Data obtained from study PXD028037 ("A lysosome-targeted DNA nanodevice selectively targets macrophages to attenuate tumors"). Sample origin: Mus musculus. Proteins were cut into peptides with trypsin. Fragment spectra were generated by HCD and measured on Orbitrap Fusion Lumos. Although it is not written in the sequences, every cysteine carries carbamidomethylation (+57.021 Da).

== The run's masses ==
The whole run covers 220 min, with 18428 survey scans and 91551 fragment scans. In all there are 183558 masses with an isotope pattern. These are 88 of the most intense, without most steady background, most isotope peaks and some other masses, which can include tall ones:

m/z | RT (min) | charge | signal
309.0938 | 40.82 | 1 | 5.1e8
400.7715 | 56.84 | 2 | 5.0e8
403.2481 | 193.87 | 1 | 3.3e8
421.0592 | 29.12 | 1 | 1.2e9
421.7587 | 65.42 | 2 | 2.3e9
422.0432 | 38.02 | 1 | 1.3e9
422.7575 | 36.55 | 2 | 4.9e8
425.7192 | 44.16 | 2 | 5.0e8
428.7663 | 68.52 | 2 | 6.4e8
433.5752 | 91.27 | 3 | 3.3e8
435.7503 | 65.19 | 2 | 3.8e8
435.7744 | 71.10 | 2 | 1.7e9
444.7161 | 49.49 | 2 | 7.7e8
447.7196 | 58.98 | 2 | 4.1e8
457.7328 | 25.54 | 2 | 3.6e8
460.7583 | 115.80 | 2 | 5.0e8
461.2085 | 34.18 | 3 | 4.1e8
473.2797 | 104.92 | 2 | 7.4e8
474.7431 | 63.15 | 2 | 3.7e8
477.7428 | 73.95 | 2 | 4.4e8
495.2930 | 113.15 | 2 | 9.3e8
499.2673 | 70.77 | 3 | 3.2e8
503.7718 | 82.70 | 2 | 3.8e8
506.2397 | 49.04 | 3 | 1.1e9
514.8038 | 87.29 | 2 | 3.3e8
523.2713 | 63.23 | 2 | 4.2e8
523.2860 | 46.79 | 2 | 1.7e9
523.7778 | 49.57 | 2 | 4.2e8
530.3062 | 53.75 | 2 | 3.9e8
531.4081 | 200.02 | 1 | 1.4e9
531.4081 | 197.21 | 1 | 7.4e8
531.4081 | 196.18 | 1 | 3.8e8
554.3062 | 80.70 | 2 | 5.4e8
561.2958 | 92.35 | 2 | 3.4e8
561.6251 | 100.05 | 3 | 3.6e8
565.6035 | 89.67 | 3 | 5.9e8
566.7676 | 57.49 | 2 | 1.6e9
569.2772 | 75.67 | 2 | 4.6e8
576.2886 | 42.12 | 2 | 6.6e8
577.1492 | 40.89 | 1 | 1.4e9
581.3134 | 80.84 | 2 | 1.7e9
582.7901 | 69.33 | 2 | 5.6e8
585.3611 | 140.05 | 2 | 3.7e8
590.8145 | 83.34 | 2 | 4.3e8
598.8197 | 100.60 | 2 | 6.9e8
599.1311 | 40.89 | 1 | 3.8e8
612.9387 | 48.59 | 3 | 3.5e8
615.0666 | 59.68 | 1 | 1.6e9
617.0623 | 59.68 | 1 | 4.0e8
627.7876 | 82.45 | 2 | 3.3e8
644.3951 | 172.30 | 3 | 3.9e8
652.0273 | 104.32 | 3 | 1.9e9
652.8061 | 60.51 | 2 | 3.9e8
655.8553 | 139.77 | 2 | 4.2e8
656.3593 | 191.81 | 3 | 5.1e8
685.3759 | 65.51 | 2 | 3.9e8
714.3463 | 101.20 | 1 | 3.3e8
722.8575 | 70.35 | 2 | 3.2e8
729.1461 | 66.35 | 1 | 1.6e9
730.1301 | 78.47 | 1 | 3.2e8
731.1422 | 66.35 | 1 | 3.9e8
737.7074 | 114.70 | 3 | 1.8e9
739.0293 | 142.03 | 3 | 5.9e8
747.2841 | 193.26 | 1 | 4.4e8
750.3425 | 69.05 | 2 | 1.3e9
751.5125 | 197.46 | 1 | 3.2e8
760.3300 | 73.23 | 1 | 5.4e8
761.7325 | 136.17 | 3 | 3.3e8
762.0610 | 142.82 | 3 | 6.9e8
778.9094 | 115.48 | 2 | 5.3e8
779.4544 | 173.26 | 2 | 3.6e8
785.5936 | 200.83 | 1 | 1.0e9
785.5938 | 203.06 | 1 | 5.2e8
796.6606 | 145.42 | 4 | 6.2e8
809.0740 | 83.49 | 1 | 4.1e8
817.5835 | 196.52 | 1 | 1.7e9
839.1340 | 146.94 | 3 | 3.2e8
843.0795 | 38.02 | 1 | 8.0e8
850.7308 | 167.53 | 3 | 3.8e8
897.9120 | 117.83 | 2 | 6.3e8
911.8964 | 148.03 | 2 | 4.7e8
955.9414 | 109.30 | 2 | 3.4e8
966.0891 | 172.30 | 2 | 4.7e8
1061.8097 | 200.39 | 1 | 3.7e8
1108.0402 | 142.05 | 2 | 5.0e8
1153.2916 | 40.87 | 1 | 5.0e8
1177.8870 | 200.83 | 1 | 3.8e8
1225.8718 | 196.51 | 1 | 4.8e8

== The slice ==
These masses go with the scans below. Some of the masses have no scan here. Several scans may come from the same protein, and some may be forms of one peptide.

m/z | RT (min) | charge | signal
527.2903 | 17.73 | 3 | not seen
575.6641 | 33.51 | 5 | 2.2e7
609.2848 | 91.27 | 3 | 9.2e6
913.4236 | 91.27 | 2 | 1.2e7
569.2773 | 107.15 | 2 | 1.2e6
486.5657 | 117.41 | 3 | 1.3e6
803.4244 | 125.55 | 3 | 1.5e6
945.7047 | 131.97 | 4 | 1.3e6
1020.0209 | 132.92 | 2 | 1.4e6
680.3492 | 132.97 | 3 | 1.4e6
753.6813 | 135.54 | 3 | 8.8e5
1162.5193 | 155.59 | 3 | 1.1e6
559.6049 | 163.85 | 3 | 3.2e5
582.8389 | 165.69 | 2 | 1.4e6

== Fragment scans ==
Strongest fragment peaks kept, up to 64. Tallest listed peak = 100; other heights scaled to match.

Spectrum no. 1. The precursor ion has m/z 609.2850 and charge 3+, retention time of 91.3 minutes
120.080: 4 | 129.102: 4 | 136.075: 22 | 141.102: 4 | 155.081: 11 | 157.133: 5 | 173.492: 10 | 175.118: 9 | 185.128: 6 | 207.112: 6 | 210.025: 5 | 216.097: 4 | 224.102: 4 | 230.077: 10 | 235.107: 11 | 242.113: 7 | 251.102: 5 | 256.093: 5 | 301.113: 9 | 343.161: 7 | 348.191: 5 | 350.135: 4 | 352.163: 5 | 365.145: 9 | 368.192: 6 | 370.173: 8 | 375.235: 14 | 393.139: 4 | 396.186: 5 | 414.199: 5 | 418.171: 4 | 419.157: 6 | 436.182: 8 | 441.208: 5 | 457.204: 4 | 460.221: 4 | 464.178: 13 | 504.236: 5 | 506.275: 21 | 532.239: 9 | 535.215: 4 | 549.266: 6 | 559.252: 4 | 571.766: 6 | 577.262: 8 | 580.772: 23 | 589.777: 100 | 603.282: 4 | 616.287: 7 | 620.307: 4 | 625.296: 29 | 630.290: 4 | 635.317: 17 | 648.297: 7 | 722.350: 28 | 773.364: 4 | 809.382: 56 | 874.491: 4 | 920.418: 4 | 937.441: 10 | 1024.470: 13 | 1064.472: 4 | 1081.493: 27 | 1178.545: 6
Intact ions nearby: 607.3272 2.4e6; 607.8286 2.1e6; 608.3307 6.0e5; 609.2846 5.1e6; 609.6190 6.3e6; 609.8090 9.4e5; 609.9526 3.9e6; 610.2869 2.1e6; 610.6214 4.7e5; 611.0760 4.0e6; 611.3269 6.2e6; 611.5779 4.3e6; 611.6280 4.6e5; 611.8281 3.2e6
Suggested sequence: GGDYALAPGSQSSEMSLR, confident
Protein: H-2 class I histocompatibility antigen, D-B alpha chain (H2-D1, P01899) (or a close relative)
What each peak is:
175.118 → y1
375.235 → y3
506.275 → y4
635.317 → y5
722.350 → y6
809.382 → y7
937.441 → y8
1024.470 → y9
1081.493 → y10
1178.545 → y11
589.777 → y11++
625.296 → y12++
230.077 → b3
393.139 → b4
464.178 → b5
577.262 → b6
648.297 → b7
396.186 → y7-H2O++
920.418 → y8-NH3
460.221 → y8-H2O++
1064.472 → y10-NH3
532.239 → y10-H2O++
580.772 → y11-H2O++
616.287 → y12-H2O++
559.252 → b6-H2O
630.290 → b7-H2O
365.145 → a4
436.182 → a5
549.266 → a6
620.307 → a7
603.282 → prec-H2O+++
155.081 → int PG
157.133 → int AL-CO
185.128 → int AL
207.112 → int YA-CO
216.097 → int SQ
224.102 → int PGS-H2O
235.107 → int YA
242.113 → int PGS
348.191 → int YAL
350.135 → int DYA
370.173 → int PGSQ
457.204 → int PGSQS
136.075 → imm(Y)

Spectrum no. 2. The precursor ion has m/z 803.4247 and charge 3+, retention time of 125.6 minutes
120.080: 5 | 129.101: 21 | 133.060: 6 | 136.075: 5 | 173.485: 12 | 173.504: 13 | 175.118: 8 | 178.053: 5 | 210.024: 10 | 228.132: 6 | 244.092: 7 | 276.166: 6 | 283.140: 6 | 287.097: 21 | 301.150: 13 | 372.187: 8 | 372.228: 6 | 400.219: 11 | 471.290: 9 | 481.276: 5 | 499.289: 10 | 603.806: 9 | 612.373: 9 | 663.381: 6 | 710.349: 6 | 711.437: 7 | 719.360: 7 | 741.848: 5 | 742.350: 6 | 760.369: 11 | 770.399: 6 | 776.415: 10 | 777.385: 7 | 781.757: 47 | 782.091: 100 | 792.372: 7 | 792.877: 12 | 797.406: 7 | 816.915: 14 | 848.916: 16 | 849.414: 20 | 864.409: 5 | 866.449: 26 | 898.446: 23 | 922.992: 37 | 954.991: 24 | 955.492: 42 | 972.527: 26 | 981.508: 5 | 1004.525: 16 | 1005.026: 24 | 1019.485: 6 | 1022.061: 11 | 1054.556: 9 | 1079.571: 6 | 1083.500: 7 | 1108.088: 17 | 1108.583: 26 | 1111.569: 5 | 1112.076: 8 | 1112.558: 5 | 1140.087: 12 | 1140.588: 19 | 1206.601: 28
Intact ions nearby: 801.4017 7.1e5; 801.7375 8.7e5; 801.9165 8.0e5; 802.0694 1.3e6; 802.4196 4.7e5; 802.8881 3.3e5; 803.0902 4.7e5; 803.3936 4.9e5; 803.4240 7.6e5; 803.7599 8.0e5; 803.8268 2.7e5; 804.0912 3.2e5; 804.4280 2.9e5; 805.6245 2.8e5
Suggested sequence: no confident match
Several fragments fit a peptide of similar m/z: KGDVVIVLTGWRPGSGFTNTM[Oxidation]R, charge 3, m/z 803.09; its peaks: y1 175.118, b3 301.150, b4 400.219, b5 499.289, b6 612.373, b7 711.437

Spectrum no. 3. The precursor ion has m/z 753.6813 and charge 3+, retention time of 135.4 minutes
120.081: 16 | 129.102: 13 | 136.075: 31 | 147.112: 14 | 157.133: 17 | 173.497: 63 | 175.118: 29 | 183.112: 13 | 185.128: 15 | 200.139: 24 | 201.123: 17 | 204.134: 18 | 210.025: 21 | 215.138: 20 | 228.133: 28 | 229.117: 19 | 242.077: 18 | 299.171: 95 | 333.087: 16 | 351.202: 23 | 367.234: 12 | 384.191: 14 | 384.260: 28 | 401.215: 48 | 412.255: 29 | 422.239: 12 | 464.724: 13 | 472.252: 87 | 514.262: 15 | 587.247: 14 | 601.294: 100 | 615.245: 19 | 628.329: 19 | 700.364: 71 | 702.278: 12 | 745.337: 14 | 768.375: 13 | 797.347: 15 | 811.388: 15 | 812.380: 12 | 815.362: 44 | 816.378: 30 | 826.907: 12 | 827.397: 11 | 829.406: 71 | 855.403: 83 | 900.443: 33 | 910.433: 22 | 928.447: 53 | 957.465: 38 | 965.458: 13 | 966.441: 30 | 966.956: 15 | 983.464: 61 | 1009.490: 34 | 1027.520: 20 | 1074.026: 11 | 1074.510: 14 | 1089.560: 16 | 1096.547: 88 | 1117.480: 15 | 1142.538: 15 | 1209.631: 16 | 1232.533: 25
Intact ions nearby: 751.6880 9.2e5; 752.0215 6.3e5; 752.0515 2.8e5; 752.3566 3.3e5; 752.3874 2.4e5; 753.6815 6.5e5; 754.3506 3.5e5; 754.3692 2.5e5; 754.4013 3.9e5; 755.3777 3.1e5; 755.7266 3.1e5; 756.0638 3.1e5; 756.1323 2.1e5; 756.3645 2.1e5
Suggested sequence: SPECLDLLVDCGAEVEAPER, confident
Protein: Nuclear factor NF-kappa-B p100 subunit (Nfkb2, Q9WTK5)
What each peak is:
175.118 → y1
401.215 → y3
472.252 → y4
601.294 → y5
700.364 → y6
829.406 → y7
900.443 → y8
957.465 → y9
1232.533 → y11
587.247 → b5
702.278 → b6
815.362 → b7
928.447 → b8
1027.520 → b9
1142.538 → b10
384.191 → y3-NH3
811.388 → y7-H2O
812.380 → y7-NH3
797.347 → b7-H2O
910.433 → b8-H2O
201.123 → int LD-CO
229.117 → int LD
333.087 → int DCG
615.245 → int PECLD
Probable co-eluting peptide: ALNILQSTNMAFGK, charge 2, m/z 754.40; its peaks: y1 147.112, b2 185.128, y2 204.134, b3 299.171, y3 351.202, b4 412.255, y4 422.239, y7 768.375, y8 855.403, y9 983.464, y10 1096.547, y11 1209.631

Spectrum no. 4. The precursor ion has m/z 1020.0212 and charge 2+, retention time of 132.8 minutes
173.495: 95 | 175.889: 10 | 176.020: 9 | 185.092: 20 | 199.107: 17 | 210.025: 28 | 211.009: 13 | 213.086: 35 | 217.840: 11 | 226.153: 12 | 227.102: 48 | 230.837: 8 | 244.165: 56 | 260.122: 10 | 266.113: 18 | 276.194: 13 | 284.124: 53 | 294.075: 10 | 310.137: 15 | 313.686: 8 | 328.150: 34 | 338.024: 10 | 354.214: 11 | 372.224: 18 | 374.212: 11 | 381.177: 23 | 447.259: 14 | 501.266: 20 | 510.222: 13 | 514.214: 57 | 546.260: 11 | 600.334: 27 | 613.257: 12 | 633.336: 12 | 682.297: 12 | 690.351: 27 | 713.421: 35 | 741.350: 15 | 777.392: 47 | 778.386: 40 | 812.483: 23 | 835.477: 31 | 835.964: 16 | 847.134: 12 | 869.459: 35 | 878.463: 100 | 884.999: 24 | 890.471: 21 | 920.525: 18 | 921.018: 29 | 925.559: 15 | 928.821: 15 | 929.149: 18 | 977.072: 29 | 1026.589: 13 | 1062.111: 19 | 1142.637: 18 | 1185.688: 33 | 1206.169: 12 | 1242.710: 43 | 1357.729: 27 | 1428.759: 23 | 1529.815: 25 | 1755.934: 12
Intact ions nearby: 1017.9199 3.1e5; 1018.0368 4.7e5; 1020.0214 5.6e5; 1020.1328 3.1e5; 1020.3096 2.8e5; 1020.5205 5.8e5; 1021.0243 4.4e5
Suggested sequence: DPAPETADGPYLVIVEQPK, confident
Protein: Nuclear factor NF-kappa-B p100 subunit (Nfkb2, Q9WTK5)
What each peak is:
244.165 → y2
372.224 → y3
501.266 → y4
600.334 → y5
713.421 → y6
812.483 → y7
925.559 → y8
1185.688 → y10
1242.710 → y11
1357.729 → y12
1428.759 → y13
1529.815 → y14
1755.934 → y16
878.463 → y16++
213.086 → b2
284.124 → b3
381.177 → b4
510.222 → b5
682.297 → b7
226.153 → y2-H2O
354.214 → y3-H2O
869.459 → y16-H2O++
266.113 → b3-H2O
185.092 → a2
199.107 → int PE-CO
227.102 → int PE
310.137 → int PET-H2O
328.150 → int PET
514.214 → int PETAD

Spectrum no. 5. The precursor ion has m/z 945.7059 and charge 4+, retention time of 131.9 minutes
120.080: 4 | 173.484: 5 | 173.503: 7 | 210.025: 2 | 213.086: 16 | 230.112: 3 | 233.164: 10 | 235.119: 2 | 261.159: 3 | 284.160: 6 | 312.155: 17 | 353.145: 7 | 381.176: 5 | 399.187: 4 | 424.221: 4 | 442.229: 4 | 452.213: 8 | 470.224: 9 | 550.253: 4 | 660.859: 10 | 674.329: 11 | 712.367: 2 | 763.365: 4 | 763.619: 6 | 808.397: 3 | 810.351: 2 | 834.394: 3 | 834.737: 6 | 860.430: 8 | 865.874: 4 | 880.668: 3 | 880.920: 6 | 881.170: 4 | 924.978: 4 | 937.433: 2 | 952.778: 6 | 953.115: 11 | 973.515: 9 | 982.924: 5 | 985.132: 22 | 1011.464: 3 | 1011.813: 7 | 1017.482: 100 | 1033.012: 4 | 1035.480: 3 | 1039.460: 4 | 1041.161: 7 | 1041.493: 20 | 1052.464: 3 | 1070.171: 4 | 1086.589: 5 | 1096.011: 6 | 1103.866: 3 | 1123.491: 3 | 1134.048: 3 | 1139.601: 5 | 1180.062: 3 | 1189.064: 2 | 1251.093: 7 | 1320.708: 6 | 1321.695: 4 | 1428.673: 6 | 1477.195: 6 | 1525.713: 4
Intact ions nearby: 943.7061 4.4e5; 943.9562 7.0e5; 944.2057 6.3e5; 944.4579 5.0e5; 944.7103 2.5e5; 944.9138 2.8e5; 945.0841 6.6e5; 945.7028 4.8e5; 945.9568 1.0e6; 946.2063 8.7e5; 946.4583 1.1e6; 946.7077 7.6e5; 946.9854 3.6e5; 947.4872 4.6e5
Suggested sequence: FLPDVSAPPPEEPHSDSEGAGSGAQPHLLSVPELCR, fairly confident
Protein: Reticulophagy regulator 2 (Retreg2, Q6NS82)
What each peak is:
674.329 → y5
860.430 → y7
973.515 → y8
1086.589 → y9
1320.708 → y11
660.859 → y11++
924.978 → y18++
1033.012 → y20++
1134.048 → y22++
1251.093 → y24++
834.394 → y24+++
1428.673 → y27++
952.778 → y27+++
1477.195 → y28++
985.132 → y28+++
1525.713 → y29++
1017.482 → y29+++
1041.161 → y30+++
1070.171 → y31+++
880.668 → y34++++
261.159 → b2
712.367 → b7-H2O
233.164 → a2
213.086 → int PD
235.119 → int PH
284.160 → int SVP
312.155 → int PDV
399.187 → int PDVS
470.224 → int PDVSA
550.253 → int PPPEE
120.080 → imm(F)
880.920 → y34++++ M+1
881.170 → y34++++ M+2
953.115 → y27+++ M+1
1041.493 → y30+++ M+1

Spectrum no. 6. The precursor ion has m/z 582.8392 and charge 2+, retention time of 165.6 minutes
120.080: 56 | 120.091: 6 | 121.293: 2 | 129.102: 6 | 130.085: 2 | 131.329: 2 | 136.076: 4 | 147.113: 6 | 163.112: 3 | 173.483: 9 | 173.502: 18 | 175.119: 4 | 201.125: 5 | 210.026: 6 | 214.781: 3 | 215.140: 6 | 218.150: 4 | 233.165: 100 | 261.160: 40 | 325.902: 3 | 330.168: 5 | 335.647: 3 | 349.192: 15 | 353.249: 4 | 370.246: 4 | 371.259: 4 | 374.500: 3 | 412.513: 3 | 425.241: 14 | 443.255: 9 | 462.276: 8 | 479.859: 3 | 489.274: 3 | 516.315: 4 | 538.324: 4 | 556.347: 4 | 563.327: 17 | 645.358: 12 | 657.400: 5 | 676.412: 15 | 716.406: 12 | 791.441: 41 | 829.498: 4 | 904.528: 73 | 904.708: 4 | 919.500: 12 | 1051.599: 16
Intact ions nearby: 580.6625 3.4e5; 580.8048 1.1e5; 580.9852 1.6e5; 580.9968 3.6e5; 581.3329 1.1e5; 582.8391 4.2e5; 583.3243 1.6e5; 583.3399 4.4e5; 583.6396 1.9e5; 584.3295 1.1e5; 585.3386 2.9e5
Suggested sequence: LFLDITLMAK, confident
Protein: Lymphocyte antigen 86 (Ly86, O88188)
What each peak is:
147.113 → y1
218.150 → y2
349.192 → y3
462.276 → y4
563.327 → y5
676.412 → y6
791.441 → y7
904.528 → y8
1051.599 → y9
261.160 → b2
489.274 → b4
129.102 → y1-H2O
130.085 → y1-NH3
201.125 → y2-NH3
233.165 → a2
215.140 → int IT
330.168 → int DIT
443.255 → int LDIT
120.080 → imm(F)

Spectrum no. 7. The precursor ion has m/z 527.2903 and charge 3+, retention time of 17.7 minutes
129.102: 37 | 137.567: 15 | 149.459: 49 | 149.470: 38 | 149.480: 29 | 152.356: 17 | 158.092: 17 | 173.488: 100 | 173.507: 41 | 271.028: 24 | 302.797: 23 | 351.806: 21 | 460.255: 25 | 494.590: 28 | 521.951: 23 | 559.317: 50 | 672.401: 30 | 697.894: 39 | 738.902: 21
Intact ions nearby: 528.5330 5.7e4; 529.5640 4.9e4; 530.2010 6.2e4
Suggested sequence: NADKHKDVIVNQAK, fairly confident
Protein: Echinoderm microtubule-associated protein-like 4 (Eml4, Q3UMY5)
What each peak is:
460.255 → y4
559.317 → y5
672.401 → y6
697.894 → y12++
129.102 → y1-H2O
158.092 → a2

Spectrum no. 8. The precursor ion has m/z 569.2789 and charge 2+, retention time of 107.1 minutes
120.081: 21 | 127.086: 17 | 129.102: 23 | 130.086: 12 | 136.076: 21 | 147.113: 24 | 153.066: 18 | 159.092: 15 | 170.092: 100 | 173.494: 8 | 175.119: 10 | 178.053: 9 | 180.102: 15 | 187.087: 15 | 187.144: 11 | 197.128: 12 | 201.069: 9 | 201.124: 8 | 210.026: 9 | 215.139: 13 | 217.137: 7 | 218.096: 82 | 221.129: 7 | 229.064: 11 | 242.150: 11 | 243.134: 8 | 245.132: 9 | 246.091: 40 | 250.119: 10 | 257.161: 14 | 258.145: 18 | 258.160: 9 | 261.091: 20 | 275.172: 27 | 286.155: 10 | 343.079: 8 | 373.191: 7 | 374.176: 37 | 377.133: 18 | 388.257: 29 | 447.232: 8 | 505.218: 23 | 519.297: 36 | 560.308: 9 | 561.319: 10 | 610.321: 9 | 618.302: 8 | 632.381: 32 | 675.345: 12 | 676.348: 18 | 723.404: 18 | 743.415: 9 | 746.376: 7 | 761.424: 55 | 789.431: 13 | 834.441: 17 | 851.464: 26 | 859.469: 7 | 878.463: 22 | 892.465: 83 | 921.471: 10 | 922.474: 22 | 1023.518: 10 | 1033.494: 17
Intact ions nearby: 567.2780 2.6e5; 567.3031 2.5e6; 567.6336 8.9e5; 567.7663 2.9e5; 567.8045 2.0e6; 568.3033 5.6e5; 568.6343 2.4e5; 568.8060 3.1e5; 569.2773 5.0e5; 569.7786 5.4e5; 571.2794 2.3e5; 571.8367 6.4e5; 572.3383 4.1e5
Suggested sequence: NMMEIMIQK, confident
Protein: Nuclear factor NF-kappa-B p100 subunit (Nfkb2, Q9WTK5)
What each peak is:
147.113 → y1
275.172 → y2
388.257 → y3
519.297 → y4
632.381 → y5
761.424 → y6
892.465 → y7
246.091 → b2
377.133 → b3
129.102 → y1-H2O
130.086 → y1-NH3
257.161 → y2-H2O
258.145 → y2-NH3
743.415 → y6-H2O
229.064 → b2-NH3
218.096 → a2
373.191 → int MIQ
374.176 → int MEI
505.218 → int MMEI

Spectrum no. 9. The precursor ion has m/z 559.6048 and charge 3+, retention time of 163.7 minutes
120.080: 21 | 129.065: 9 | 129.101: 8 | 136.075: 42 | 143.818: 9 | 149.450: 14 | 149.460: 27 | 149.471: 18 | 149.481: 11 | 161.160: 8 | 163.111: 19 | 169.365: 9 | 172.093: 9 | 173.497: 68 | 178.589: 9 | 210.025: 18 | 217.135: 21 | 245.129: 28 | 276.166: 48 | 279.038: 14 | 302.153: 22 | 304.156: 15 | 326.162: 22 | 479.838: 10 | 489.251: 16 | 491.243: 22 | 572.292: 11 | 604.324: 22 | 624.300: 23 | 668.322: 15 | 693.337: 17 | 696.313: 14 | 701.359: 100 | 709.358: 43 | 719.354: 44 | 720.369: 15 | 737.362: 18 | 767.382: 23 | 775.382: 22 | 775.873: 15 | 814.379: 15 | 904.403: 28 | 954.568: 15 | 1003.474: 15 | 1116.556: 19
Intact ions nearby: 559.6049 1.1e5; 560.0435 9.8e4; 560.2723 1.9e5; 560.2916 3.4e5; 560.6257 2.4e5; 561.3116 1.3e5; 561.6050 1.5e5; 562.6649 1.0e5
Suggested sequence: GAMGIMLVYDITNEK plus a sodium ion in place of a proton (+21.982 Da), site not determined, fairly confident
Protein: Ras-related protein Rab-8B (Rab8b, P61028) (or a close relative)
What each peak is:
491.243 → y4
604.324 → y5
904.403 → y7
1003.474 → y8
1116.556 → y9
624.300 → y10++
709.358 → y12++
129.065 → b2
129.101 → y1-H2O
302.153 → int MGI
136.075 → imm(Y)

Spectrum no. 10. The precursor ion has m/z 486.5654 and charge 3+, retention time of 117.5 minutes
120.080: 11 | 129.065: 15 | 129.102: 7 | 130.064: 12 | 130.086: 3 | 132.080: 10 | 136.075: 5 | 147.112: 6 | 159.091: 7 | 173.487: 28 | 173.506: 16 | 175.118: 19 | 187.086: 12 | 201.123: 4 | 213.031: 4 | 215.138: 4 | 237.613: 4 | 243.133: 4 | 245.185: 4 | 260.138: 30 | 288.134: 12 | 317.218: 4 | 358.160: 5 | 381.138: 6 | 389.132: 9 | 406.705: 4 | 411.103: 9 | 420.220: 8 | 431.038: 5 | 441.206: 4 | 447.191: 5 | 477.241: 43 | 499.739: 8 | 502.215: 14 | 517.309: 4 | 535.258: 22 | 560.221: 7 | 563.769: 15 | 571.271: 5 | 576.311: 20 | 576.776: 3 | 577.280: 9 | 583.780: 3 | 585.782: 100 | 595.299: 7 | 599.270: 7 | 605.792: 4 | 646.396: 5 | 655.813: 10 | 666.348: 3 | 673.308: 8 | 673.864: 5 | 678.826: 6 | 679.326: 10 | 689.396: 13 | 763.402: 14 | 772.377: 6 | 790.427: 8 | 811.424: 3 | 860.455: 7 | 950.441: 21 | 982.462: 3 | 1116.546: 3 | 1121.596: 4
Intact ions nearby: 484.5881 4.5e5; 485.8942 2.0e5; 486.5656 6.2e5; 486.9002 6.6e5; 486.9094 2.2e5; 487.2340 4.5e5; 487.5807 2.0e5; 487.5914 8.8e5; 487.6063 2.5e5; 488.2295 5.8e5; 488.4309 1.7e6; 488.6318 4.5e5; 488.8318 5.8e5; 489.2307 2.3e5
Suggested sequence: TWTAADMAAQITR + a sodium ion in place of a proton (+21.982 Da) (site open), fairly confident
Protein: H-2 class I histocompatibility antigen, D-B alpha chain (H2-D1, P01899) (or a close relative)
What each peak is:
175.118 → y1
517.309 → y4
790.427 → y7
499.739 → y9++
535.258 → y10++
585.782 → y11++
678.826 → y12++
288.134 → b2
576.776 → y11-H2O++
260.138 → a2
381.138 → int TAAD[Cation:Na]
159.091 → imm(W)

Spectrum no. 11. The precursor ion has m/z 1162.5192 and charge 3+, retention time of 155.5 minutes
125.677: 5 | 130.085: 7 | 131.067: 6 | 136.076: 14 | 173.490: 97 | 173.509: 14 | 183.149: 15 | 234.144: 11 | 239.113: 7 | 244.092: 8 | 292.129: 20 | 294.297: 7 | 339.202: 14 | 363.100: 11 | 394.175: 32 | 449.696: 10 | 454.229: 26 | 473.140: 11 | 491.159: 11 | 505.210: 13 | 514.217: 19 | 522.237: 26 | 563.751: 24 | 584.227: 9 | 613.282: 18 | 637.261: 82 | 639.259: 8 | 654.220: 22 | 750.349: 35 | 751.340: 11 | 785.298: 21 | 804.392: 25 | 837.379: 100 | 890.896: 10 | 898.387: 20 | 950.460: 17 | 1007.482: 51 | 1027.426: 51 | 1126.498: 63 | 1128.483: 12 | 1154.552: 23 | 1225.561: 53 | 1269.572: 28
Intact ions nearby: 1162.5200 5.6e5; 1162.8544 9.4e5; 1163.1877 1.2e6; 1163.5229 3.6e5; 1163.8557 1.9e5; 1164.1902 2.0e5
Suggested sequence: HTACNSGGLEVVYQSCDPLQDFGLSIDQCSK, confident
Protein: Lymphocyte antigen 86 (Ly86, O88188)
What each peak is:
234.144 → y2
394.175 → y3
522.237 → y4
637.261 → y5
750.349 → y6
837.379 → y7
950.460 → y8
1007.482 → y9
1154.552 → y10
1269.572 → y11
804.392 → y14++
239.113 → b2
584.227 → b5
785.298 → b8
898.387 → b9
449.696 → b9++
1027.426 → b10
514.217 → b10++
1126.498 → b11
563.751 → b11++
1225.561 → b12
613.282 → b12++
130.085 → y1-NH3
505.210 → y4-NH3
654.220 → b6-NH3
244.092 → int QD
292.129 → int YQ
339.202 → int PLQ
363.100 → int SCD
454.229 → int DPLQ
491.159 → int QSCD
136.076 → imm(Y)

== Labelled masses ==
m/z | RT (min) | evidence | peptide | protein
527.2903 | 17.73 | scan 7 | NADKHKDVIVNQAK | Eml4
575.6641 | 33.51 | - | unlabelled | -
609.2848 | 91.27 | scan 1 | GGDYALAPGSQSSEMSLR | H2-D1 (or a close relative)
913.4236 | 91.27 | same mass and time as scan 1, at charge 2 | GGDYALAPGSQSSEMSLR | H2-D1 (or a close relative)
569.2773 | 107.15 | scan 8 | NMMEIMIQK | Nfkb2
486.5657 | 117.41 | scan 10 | TWTAADMAAQITR plus a sodium ion in place of a proton (+21.982 Da), site not determined | H2-D1 (or a close relative)
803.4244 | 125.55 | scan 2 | unlabelled | -
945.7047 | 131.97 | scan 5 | FLPDVSAPPPEEPHSDSEGAGSGAQPHLLSVPELCR | Retreg2
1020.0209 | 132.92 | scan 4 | DPAPETADGPYLVIVEQPK | Nfkb2
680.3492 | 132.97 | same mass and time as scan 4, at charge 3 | DPAPETADGPYLVIVEQPK | Nfkb2
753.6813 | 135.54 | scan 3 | SPECLDLLVDCGAEVEAPER | Nfkb2
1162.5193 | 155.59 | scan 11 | HTACNSGGLEVVYQSCDPLQDFGLSIDQCSK | Ly86
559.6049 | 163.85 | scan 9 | GAMGIMLVYDITNEK + a sodium ion in place of a proton (+21.982 Da) (site open) | Rab8b (or a close relative)
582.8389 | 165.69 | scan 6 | LFLDITLMAK | Ly86

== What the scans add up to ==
- Scans 1 and 10: 2 peptides of H-2 class I histocompatibility antigen, D-B alpha chain (H2-D1, P01899). These scans cover residues 156-168 and 341-358 of its 362 residues. Each could also come from a close relative.
- Scans 3, 4 and 8: 3 peptides of Nuclear factor NF-kappa-B p100 subunit (Nfkb2, Q9WTK5). These scans cover residues 29-47, 145-153 and 612-631 of its 899 residues.
- Scans 6 and 11: 2 peptides of Lymphocyte antigen 86 (Ly86, O88188). These scans cover residues 30-60 and 81-90 of its 162 residues.